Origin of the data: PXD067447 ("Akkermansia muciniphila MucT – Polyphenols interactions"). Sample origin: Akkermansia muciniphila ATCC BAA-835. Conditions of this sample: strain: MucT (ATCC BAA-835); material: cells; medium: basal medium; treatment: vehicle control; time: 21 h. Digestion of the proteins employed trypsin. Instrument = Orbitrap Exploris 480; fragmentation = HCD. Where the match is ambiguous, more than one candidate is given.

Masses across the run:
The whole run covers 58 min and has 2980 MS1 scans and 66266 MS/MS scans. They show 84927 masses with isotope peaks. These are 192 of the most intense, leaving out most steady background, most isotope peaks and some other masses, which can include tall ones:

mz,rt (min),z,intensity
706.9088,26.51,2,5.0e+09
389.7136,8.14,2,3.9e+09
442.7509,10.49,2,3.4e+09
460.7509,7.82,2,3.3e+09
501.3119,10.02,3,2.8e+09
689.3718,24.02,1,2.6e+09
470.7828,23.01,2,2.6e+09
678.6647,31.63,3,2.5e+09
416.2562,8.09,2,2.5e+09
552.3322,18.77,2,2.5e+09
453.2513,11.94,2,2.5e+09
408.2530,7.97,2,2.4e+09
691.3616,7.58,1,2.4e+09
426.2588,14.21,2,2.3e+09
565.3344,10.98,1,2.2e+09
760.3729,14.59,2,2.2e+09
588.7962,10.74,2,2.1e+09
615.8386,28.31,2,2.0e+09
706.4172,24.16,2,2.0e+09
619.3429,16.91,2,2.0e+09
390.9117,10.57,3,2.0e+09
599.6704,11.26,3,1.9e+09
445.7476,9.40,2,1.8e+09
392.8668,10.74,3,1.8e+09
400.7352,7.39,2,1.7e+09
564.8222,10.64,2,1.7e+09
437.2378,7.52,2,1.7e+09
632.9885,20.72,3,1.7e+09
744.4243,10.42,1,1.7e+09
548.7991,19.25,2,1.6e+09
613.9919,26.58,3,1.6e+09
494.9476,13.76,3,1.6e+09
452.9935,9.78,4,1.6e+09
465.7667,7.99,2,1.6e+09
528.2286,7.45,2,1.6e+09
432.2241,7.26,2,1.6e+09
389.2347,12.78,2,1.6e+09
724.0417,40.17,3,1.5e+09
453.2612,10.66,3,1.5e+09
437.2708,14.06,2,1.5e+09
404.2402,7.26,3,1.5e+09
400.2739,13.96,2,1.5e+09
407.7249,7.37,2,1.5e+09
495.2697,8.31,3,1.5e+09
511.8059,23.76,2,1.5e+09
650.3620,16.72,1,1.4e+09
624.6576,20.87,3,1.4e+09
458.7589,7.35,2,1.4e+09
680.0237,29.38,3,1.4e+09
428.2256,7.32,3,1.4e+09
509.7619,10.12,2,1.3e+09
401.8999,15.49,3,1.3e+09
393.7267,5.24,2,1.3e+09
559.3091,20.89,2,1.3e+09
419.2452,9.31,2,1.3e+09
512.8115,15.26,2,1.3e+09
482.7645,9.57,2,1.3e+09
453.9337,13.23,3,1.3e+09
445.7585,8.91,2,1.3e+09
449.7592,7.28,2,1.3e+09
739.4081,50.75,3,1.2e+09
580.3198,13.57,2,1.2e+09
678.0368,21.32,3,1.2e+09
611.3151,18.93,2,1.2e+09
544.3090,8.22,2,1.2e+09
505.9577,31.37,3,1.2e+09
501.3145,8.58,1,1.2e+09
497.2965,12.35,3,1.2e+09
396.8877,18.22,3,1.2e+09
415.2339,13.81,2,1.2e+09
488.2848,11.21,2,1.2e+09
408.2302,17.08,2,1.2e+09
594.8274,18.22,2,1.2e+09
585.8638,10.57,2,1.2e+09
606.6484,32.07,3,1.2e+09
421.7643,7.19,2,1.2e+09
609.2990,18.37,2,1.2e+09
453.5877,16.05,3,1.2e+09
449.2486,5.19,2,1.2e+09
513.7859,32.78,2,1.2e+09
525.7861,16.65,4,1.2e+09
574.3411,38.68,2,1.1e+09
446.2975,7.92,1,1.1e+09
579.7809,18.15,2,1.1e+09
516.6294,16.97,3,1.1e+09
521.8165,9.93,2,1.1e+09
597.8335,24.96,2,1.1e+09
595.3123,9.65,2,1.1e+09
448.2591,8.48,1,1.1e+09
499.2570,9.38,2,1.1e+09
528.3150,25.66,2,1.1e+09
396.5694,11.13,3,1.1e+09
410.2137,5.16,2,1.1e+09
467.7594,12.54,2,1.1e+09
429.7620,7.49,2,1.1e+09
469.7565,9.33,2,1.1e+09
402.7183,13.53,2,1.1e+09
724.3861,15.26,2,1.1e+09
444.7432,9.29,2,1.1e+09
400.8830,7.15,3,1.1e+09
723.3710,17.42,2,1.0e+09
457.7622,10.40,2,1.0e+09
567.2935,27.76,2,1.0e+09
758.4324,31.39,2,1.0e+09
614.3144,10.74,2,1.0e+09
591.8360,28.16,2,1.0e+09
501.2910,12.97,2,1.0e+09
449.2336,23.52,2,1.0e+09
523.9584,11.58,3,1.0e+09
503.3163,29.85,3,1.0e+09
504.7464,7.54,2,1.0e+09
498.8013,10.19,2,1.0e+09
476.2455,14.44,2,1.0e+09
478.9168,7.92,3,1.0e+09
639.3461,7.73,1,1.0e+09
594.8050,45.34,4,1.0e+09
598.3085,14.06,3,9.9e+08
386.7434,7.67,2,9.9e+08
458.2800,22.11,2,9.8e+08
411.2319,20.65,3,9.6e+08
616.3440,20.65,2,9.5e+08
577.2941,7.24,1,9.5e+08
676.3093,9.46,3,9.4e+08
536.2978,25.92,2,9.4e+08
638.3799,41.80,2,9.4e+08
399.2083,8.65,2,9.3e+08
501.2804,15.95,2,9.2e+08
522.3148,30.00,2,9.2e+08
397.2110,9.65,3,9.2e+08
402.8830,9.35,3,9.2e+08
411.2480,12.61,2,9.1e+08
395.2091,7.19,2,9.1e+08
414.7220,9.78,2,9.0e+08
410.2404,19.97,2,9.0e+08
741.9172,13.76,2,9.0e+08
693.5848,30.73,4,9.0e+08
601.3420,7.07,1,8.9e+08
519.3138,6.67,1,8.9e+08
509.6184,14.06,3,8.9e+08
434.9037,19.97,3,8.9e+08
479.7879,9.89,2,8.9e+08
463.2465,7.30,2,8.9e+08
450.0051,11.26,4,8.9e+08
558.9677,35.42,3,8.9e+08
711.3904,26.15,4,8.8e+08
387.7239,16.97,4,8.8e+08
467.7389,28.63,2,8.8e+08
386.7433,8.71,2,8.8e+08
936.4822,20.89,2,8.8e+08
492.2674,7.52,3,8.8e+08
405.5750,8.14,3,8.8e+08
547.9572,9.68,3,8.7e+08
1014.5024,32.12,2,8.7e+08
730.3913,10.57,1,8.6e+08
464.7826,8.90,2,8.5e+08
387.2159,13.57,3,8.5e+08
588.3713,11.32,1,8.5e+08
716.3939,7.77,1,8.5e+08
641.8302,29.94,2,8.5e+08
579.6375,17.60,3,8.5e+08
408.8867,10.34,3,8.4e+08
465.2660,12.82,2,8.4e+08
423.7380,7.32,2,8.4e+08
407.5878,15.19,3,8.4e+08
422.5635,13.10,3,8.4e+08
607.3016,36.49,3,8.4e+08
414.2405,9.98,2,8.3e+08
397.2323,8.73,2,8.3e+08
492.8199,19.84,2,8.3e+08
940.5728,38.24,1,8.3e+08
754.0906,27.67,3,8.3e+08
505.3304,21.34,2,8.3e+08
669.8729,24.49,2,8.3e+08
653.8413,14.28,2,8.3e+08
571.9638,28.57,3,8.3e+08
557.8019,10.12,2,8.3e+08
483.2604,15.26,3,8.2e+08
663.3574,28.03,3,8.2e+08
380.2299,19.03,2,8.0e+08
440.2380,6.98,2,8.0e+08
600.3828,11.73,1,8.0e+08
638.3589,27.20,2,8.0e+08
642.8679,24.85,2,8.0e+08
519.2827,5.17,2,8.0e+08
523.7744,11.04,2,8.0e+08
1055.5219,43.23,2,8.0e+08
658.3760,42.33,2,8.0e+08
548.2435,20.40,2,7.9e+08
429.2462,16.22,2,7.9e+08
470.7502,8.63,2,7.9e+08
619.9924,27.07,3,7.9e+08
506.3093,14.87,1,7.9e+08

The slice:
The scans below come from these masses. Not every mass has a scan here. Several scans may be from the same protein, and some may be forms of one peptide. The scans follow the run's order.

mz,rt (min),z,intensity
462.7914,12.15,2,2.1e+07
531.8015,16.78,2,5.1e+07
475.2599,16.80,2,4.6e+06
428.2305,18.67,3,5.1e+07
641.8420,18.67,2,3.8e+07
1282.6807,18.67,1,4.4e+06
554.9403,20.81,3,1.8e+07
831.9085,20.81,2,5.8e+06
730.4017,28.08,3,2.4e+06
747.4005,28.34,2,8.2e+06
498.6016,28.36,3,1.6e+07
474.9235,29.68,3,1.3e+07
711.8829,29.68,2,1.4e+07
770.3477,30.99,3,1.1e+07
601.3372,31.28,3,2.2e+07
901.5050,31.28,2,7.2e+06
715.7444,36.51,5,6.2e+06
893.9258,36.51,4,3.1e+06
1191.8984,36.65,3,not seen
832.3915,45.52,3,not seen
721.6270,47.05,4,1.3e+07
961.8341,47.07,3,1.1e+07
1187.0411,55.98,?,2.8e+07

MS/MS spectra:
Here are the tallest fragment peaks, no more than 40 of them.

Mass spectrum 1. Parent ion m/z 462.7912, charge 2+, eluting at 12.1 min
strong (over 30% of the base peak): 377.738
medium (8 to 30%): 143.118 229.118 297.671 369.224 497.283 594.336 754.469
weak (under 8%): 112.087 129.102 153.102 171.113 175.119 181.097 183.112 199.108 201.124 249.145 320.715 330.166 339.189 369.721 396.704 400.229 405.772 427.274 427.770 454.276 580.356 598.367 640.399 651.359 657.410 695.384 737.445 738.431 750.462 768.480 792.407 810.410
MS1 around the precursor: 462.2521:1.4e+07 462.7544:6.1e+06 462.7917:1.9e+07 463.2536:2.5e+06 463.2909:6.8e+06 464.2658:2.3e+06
Rank 1: AVPGGVLRR, probability 0.99
Source protein: Riboflavin biosynthesis protein RibBA (ribBA, B2UNE8)
Peak assignments: 112.087 -> immonium R-NH3, 143.118 -> a2, 153.102 -> b2-H2O, 171.113 -> b2, 175.119 -> y1, 369.224 -> y7-NH3(2+), 377.738 -> y7(2+), 427.274 -> y8(2+), 454.276 -> parent-NH3(2+), 580.356 -> int PGGVLR, 657.410 -> y6, 737.445 -> y7-NH3, 750.462 -> b8, 754.469 -> y7
Probable co-eluting peptide: LDTPPAGPR, 2+, precursor 462.25. Ions: 229.118 -> b2, 330.166 -> b3, 400.229 -> y4, 497.283 -> y5, 594.336 -> y6, 695.384 -> y7, 810.410 -> y8

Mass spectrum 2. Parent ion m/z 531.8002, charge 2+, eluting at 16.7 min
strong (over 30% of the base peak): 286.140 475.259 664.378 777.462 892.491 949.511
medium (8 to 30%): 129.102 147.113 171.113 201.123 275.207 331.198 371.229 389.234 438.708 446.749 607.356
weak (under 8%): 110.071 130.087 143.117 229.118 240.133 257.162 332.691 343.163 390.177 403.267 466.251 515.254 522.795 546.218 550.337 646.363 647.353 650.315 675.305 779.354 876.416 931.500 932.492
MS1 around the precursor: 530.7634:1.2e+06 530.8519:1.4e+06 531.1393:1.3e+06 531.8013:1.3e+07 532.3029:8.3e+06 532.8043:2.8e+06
Rank 1: IGDLGGFQKK, probability 0.99
Source protein: Riboflavin biosynthesis protein RibBA (ribBA, B2UNE8)
Peak assignments: 129.102 -> y1-H2O, 130.087 -> y1-NH3, 143.117 -> a2, 147.113 -> y1, 171.113 -> b2, 201.123 -> int DL-CO, 229.118 -> int DL, 257.162 -> int QK, 275.207 -> y2, 286.140 -> b3, 332.691 -> y6(2+), 343.163 -> int GDLG, 389.234 -> y7(2+), 390.177 -> int GGFQ, 403.267 -> y3, 446.749 -> y8(2+), 466.251 -> y9-H2O(2+), 475.259 -> y9(2+), 522.795 -> parent-H2O(2+), 550.337 -> y4, 607.356 -> y5, 647.353 -> y6-NH3, 664.378 -> y6, 777.462 -> y7, 892.491 -> y8, 931.500 -> y9-H2O, 932.492 -> y9-NH3, 949.511 -> y9

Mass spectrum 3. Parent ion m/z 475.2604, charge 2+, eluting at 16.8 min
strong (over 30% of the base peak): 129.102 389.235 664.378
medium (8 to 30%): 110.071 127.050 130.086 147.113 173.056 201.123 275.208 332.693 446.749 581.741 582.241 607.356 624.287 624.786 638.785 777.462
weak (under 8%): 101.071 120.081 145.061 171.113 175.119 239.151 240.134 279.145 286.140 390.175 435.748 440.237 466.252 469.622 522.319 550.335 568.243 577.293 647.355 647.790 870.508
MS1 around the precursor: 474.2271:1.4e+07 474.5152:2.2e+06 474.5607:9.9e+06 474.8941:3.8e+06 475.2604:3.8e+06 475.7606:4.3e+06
Compared with scan 2, the neutral mass is about 113.08 Da lighter. The two peak together, so the shorter may have broken off the longer in the ion source. Shared peaks include scan 2's y2, y4, y5, y6, y6(2+), y7, y7(2+) and y8(2+). Shifted by that mass: scan 2's b3 to 173.056 (b2 here).
Rank 1: GDLGGFQKK, probability 0.99
Source protein: Riboflavin biosynthesis protein RibBA (ribBA, B2UNE8)
Peak assignments: 101.071 -> immonium Q, 120.081 -> immonium F, 129.102 -> y1-H2O, 130.086 -> y1-NH3, 145.061 -> a2, 147.113 -> y1, 171.113 -> int LG, 173.056 -> b2, 275.208 -> y2, 286.140 -> b3, 332.693 -> y6(2+), 389.235 -> y7(2+), 390.175 -> int GGFQ, 446.749 -> y8(2+), 466.252 -> parent-H2O(2+), 550.335 -> y4, 607.356 -> y5, 647.355 -> y6-NH3, 664.378 -> y6, 777.462 -> y7

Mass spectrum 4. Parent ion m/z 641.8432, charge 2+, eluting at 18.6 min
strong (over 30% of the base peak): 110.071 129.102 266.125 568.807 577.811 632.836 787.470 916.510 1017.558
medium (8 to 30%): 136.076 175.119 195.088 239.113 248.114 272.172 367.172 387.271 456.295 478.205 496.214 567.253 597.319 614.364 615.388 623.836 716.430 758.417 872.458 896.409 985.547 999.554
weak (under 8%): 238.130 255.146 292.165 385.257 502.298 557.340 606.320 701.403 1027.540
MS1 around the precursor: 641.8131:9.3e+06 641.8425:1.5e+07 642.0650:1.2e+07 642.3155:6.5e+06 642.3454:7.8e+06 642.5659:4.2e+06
Rank 1: AGHTEATIDLVR, probability 0.99
Source protein: Riboflavin biosynthesis protein RibBA (ribBA, B2UNE8)
Peak assignments: 110.071 -> immonium H, 175.119 -> y1, 195.088 -> int GH, 238.130 -> a3, 239.113 -> int HT, 248.114 -> b3-H2O, 266.125 -> b3, 367.172 -> b4, 387.271 -> y3, 478.205 -> b5-H2O, 496.214 -> b5, 502.298 -> y4, 567.253 -> b6, 568.807 -> y10-H2O(2+), 577.811 -> y10(2+), 597.319 -> y11-H2O(2+), 606.320 -> y11(2+), 615.388 -> y5, 632.836 -> parent-H2O(2+), 716.430 -> y6, 787.470 -> y7, 896.409 -> b9, 916.510 -> y8, 999.554 -> y9-H2O, 1017.558 -> y9

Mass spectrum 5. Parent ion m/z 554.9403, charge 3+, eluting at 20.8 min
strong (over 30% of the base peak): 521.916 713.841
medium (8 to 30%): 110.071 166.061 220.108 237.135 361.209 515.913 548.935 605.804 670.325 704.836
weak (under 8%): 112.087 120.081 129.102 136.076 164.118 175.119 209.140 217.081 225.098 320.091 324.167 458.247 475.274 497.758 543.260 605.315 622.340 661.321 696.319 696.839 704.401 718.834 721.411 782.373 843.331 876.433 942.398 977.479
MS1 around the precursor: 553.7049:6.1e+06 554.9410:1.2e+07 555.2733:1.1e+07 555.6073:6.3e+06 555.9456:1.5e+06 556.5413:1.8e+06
Rank 1: VHSECLTGDVFGSRR, probability 0.99
Source protein: Riboflavin biosynthesis protein RibBA (ribBA, B2UNE8)
Peak assignments: 110.071 -> immonium H, 112.087 -> immonium R-NH3, 120.081 -> immonium F, 175.119 -> y1, 209.140 -> a2, 217.081 -> int SE, 225.098 -> int HS, 237.135 -> b2, 320.091 -> int SEC, 324.167 -> b3, 361.209 -> y6(2+), 458.247 -> y4-NH3, 475.274 -> y4, 497.758 -> y9(2+), 521.916 -> y14(3+), 548.935 -> parent-H2O(3+), 605.315 -> y5-NH3, 605.804 -> y11(2+), 622.340 -> y5, 661.321 -> y12-H2O(2+), 670.325 -> y12(2+), 704.836 -> y13-H2O(2+), 713.841 -> y13(2+), 721.411 -> y6, 782.373 -> y14(2+), 876.433 -> y8-NH3, 942.398 -> b9, 977.479 -> y9-NH3

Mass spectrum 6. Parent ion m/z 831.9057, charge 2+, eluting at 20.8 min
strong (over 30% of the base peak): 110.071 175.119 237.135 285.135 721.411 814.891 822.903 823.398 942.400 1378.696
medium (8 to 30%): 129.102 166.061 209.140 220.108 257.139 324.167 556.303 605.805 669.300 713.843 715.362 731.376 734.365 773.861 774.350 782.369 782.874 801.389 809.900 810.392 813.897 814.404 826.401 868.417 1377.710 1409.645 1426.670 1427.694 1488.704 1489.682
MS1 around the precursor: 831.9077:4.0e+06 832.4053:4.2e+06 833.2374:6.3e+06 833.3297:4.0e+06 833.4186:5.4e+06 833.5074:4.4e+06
Same neutral mass as scan 5, in a different charge state and at about the same time. The peaks in common include that scan's b2, b3, b9, y1, y6, y11(2+), y13(2+) and y14(2+).
Rank 1: VHSECLTGDVFGSRR, probability 0.99
Source protein: Riboflavin biosynthesis protein RibBA (ribBA, B2UNE8)
Peak assignments: 110.071 -> immonium H, 175.119 -> y1, 209.140 -> a2, 237.135 -> b2, 324.167 -> b3, 605.805 -> y11(2+), 669.300 -> b6, 713.843 -> y13(2+), 721.411 -> y6, 773.861 -> y14-NH3(2+), 782.369 -> y14(2+), 782.874 -> y14(2+)+i, 822.903 -> parent-H2O(2+), 823.398 -> parent-NH3(2+), 942.400 -> b9, 1409.645 -> y13-NH3, 1426.670 -> y13, 1488.704 -> b14

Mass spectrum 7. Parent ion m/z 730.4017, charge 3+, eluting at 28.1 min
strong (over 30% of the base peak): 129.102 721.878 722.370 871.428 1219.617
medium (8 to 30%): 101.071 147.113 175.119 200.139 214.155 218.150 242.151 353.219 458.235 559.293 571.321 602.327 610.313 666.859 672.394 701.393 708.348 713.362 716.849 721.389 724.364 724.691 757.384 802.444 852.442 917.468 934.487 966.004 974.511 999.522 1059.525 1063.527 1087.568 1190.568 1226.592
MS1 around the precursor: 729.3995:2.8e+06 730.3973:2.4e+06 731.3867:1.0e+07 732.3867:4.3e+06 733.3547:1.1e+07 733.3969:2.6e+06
Rank 1: LKAYKLQEQGLDTVEANLR, probability 0.90
Source protein: Riboflavin biosynthesis protein RibBA (ribBA, B2UNE8)
Peak assignments: 101.071 -> immonium Q, 175.119 -> y1, 571.321 -> b10-H2O(2+), 602.327 -> y5, 701.393 -> y6, 802.444 -> y7, 917.468 -> y8, 966.004 -> y17-NH3(2+), 974.511 -> y17(2+), 999.522 -> b18-NH3(2+), 1087.568 -> y10

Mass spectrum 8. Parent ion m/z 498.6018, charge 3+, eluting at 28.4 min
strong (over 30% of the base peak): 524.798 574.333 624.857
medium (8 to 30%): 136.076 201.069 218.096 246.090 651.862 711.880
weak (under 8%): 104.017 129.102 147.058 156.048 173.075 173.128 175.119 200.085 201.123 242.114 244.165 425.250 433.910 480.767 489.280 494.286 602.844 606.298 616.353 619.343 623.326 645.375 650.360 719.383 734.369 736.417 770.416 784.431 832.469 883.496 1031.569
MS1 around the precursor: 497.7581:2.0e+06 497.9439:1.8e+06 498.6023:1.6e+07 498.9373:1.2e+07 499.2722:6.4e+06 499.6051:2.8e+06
Rank 1: AC[+71.0371]TVAQLIEYRR, probability 0.90
Source protein: Riboflavin biosynthesis protein RibBA (ribBA, B2UNE8)
Peak assignments: 136.076 -> immonium Y, 173.128 -> int TV-CO, 175.119 -> y1, 201.123 -> int TV, 218.096 -> a2, 246.090 -> b2, 425.250 -> y6(2+), 480.767 -> y7-NH3(2+), 489.280 -> y7(2+), 494.286 -> y3, 524.798 -> y8(2+), 574.333 -> y9(2+), 606.298 -> y4-NH3, 623.326 -> y4, 624.857 -> y10(2+), 711.880 -> y11(2+), 719.383 -> y5-NH3, 736.417 -> y5, 832.469 -> y6-NH3, 1031.569 -> y8-NH3

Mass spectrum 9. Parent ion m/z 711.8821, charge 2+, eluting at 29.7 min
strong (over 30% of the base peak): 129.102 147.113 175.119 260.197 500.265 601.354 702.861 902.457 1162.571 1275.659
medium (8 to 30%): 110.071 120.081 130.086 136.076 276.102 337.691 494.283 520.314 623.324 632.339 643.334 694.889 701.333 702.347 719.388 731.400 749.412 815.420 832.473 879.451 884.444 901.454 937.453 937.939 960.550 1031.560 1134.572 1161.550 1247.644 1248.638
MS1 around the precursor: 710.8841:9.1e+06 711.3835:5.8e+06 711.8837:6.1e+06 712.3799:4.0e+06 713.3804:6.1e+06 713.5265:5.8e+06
Compared with scan 8, the neutral mass is about 71.03 Da lighter. The peaks in common include that scan's y1, y3 and y4.
Rank 1: ACTVAQLIEYRR, probability 0.90
Source protein: Riboflavin biosynthesis protein RibBA (ribBA, B2UNE8)
Peak assignments: 136.076 -> immonium Y, 175.119 -> y1, 276.102 -> b3, 494.283 -> y3, 623.324 -> y4, 719.388 -> y5-NH3, 832.473 -> y6-NH3, 1031.560 -> y8-NH3, 1248.638 -> b11

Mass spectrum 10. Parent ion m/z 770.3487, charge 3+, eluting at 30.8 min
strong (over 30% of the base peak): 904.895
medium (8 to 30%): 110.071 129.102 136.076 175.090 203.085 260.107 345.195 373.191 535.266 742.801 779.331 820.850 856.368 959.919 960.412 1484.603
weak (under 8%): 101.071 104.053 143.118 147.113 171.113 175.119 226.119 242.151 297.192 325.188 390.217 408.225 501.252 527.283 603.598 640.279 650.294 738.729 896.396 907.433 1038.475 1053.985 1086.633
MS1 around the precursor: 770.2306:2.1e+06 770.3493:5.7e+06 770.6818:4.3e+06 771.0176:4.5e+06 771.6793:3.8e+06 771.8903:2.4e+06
Rank 1: MAGLQPAGVCCE[-18.0106]IM[+15.9949]KEDGTMAR, probability 0.85 or another sequence or form, probability 0.15
Source protein: Riboflavin biosynthesis protein RibBA (ribBA, B2UNE8)
Peak assignments: 101.071 -> immonium Q, 104.053 -> immonium M, 143.118 -> int GL-CO, 171.113 -> int GL, 175.090 -> a2, 175.119 -> y1, 203.085 -> b2, 226.119 -> int QP, 242.151 -> int LQ, 260.107 -> b3, 325.188 -> int PAGV, 345.195 -> a4, 373.191 -> b4, 501.252 -> b5, 535.266 -> y5, 650.294 -> y6, 742.801 -> y13(2+), 779.331 -> y7, 820.850 -> y15(2+), 856.368 -> y16(2+), 904.895 -> y17(2+), 907.433 -> y8, 959.919 -> y18-H2O(2+), 960.412 -> y18-NH3(2+), 1053.985 -> y20(2+), 1484.603 -> y13

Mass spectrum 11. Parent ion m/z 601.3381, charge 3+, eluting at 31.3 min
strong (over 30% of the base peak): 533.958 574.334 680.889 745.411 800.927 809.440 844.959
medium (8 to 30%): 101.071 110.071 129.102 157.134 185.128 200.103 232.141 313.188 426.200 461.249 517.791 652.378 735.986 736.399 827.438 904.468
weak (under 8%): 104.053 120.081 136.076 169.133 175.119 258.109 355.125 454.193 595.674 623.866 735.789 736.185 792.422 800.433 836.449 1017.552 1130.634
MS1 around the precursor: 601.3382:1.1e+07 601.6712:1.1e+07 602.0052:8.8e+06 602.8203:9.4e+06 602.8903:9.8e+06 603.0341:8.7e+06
Rank 1: IAQEGGVLLYLRQEGR, probability 0.99
Source protein: Riboflavin biosynthesis protein RibBA (ribBA, B2UNE8)
Peak assignments: 101.071 -> immonium Q, 136.076 -> immonium Y, 157.134 -> a2, 175.119 -> y1, 185.128 -> b2, 200.103 -> int AQ, 232.141 -> y2, 258.109 -> int QE, 313.188 -> b3, 461.249 -> y7(2+), 517.791 -> y8(2+), 574.334 -> y9(2+), 623.866 -> y10(2+), 652.378 -> y11(2+), 680.889 -> y12(2+), 736.399 -> y13-H2O(2+), 745.411 -> y13(2+), 800.433 -> y14-H2O(2+), 800.927 -> y14-NH3(2+), 809.440 -> y14(2+), 836.449 -> y15-NH3(2+), 844.959 -> y15(2+), 904.468 -> y7-NH3, 1017.552 -> y8-NH3, 1130.634 -> y9-NH3

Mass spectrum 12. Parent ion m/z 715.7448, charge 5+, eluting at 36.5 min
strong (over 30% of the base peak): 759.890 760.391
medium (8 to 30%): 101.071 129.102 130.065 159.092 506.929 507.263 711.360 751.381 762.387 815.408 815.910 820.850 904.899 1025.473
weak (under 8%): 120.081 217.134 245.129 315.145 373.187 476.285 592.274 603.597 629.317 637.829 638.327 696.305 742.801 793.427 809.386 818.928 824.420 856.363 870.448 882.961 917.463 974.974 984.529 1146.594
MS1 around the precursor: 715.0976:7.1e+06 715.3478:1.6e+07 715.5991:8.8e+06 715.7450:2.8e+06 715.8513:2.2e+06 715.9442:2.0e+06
Rank 1: AGHTEATIDLVRMAGLQPAGVCCEIMKEDGTMAR, probability 0.60 or another sequence or form, probability 0.40
Source protein: Riboflavin biosynthesis protein RibBA (ribBA, B2UNE8), if the peptide is right
Peak assignments: 101.071 -> a2, 762.387 -> b15(2+), 818.928 -> b16(2+), 882.961 -> b17(2+)
Probable co-eluting peptide: FKDSMSITDWQPFQYLEQHGSKGK, 4+, precursor 715.10. Ions: 476.285 -> y5, 696.305 -> b6, 809.386 -> b7, 870.448 -> y8, 1146.594 -> y10

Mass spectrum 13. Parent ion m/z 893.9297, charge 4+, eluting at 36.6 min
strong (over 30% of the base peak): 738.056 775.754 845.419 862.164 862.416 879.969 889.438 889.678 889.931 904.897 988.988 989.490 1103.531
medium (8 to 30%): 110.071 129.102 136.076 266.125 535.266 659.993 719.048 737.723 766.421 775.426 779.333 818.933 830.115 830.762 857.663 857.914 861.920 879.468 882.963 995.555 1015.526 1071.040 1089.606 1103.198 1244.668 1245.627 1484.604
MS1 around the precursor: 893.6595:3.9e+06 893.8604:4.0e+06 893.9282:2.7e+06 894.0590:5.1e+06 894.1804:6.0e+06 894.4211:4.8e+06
Rank 1: AGHTEATIDLVRMAGLQPAGVCCE[-18.0106]IM[+15.9949]KEDGTMAR, probability 0.20 or AGHTEATIDLVRMAGLQPAGVCCEIM[+15.9949]KE[-18.0106]DGTMAR, probability 0.10 or AGHTEATIDLVRMAGLQPAGVCCEIM[+15.9949]KED[-18.0106]GTMAR, probability 0.05 or another sequence or form, probability 0.65
Source protein: Riboflavin biosynthesis protein RibBA (ribBA, B2UNE8), if the peptide is right
Peak assignments for the first candidate: 110.071 -> immonium H, 266.125 -> b3, 535.266 -> y5, 779.333 -> y7, 818.933 -> b16(2+), 861.920 -> y32(4+), 862.164 -> y32(4+)+i, 862.416 -> y32(4+)+2i, 882.963 -> b17(2+), 889.438 -> b26(3+), 889.678 -> parent-NH3(4+), 889.931 -> parent-NH3(4+)+i, 904.897 -> y17(2+), 1103.198 -> y31(3+), 1103.531 -> y31(3+)+i, 1484.604 -> y13

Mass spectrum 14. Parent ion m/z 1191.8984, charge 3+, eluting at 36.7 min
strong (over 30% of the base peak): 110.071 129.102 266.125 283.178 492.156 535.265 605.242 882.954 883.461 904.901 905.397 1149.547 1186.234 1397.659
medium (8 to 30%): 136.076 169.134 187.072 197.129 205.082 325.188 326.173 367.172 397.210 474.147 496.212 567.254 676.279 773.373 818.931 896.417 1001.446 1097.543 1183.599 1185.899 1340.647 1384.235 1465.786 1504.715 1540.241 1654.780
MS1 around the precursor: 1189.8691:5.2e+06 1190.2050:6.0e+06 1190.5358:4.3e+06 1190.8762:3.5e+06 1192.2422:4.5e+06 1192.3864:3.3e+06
Rank 1: AGHTEATIDLVRMAGLQ[-17.0265]PAGVCCEIM[+15.9949]KEDGTMAR, probability 0.35 or another sequence or form, probability 0.65
Source protein: Riboflavin biosynthesis protein RibBA (ribBA, B2UNE8), if the peptide is right
Peak assignments: 110.071 -> immonium H, 266.125 -> b3, 325.188 -> int PAGV, 367.172 -> b4, 496.212 -> b5, 535.265 -> y5, 567.254 -> b6, 818.931 -> b16(2+), 896.417 -> b9, 904.901 -> y17-H2O(2+), 905.397 -> y17-NH3(2+), 1149.547 -> y10-H2O, 1185.899 -> parent-H2O(3+), 1186.234 -> parent-NH3(3+), 1654.780 -> y31(2+)

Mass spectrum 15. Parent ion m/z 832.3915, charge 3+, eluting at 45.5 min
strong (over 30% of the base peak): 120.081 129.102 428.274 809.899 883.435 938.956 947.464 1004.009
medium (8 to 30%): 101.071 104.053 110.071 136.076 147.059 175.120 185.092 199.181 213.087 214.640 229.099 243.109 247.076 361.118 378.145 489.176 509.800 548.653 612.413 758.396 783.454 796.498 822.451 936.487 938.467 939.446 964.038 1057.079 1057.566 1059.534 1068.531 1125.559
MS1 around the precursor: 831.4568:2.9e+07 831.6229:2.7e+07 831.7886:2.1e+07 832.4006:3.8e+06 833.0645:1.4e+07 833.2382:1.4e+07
Rank 1: MDNQLQFCTVEEAVEEIRQGR, probability 0.90
Source protein: Riboflavin biosynthesis protein RibBA (ribBA, B2UNE8)
Peak assignments: 101.071 -> immonium Q, 104.053 -> immonium M, 120.081 -> immonium F, 175.120 -> y1, 243.109 -> int NQ, 247.076 -> b2, 361.118 -> b3, 489.176 -> b4, 758.396 -> y13(2+), 809.899 -> y14(2+), 883.435 -> y15(2+), 938.467 -> y16-H2O(2+), 938.956 -> y16-NH3(2+), 947.464 -> y16(2+), 1004.009 -> y17(2+)

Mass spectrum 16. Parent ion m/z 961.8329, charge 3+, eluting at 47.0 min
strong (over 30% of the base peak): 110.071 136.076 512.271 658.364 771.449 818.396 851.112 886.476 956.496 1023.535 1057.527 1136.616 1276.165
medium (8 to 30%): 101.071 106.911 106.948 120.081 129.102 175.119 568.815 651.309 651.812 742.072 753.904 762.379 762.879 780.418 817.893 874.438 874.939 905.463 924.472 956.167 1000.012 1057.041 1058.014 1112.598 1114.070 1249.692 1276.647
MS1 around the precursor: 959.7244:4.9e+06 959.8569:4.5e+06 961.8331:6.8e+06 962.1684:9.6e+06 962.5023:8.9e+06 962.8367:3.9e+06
Rank 1: LGYPDDLRDYGIGAQILHDLGANQLR, probability 0.90
Source protein: Riboflavin biosynthesis protein RibBA (ribBA, B2UNE8)
Peak assignments: 101.071 -> immonium Q, 110.071 -> immonium H, 136.076 -> immonium Y, 175.119 -> y1, 512.271 -> y9(2+), 568.815 -> y10(2+), 658.364 -> y6, 771.449 -> y7, 817.893 -> b15(2+), 818.396 -> b15(2+)+i, 874.438 -> b16(2+), 874.939 -> b16(2+)+i, 886.476 -> y8, 1023.535 -> y9, 1136.616 -> y10, 1249.692 -> y11

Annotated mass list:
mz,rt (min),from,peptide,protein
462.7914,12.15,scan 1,AVPGGVLRR,ribBA
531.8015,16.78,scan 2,IGDLGGFQKK,ribBA
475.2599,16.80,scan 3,GDLGGFQKK,ribBA
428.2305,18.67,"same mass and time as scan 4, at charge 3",AGHTEATIDLVR,ribBA
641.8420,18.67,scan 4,AGHTEATIDLVR,ribBA
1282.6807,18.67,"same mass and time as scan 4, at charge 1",AGHTEATIDLVR,ribBA
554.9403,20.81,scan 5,VHSECLTGDVFGSRR,ribBA
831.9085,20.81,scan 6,VHSECLTGDVFGSRR,ribBA
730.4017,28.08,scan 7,LKAYKLQEQGLDTVEANLR,ribBA
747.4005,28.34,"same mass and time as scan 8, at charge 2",AC[+71.0371]TVAQLIEYRR,ribBA
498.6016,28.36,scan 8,AC[+71.0371]TVAQLIEYRR,ribBA
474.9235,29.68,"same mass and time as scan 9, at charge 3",ACTVAQLIEYRR,ribBA
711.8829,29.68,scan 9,ACTVAQLIEYRR,ribBA
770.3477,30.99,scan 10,MAGLQPAGVCCE[-18.0106]IM[+15.9949]KEDGTMAR,ribBA
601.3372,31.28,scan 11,IAQEGGVLLYLRQEGR,ribBA
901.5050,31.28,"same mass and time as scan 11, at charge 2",IAQEGGVLLYLRQEGR,ribBA
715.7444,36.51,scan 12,AGHTEATIDLVRMAGLQPAGVCCEIMKEDGTMAR (uncertain),"ribBA, if the peptide is right"
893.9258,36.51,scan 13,AGHTEATIDLVRMAGLQPAGVCCE[-18.0106]IM[+15.9949]KEDGTMAR (only a guess),"ribBA, if the peptide is right"
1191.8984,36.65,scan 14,AGHTEATIDLVRMAGLQ[-17.0265]PAGVCCEIM[+15.9949]KEDGTMAR (only a guess),"ribBA, if the peptide is right"
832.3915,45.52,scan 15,MDNQLQFCTVEEAVEEIRQGR,ribBA
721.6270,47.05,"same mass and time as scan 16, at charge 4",LGYPDDLRDYGIGAQILHDLGANQLR,ribBA
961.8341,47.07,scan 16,LGYPDDLRDYGIGAQILHDLGANQLR,ribBA
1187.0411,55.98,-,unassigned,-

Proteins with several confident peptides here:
- Scans 1, 2, 3, 4, 5, 6, 7, 8, 9, 10, 11, 15 and 16: 11 peptides of Riboflavin biosynthesis protein RibBA (ribBA, B2UNE8). These scans cover residues 1-21, 136-188, 193-204, 257-271, 285-300 and 308-352 of its 400 residues. Scans 12, 13 and 14 may belong here too.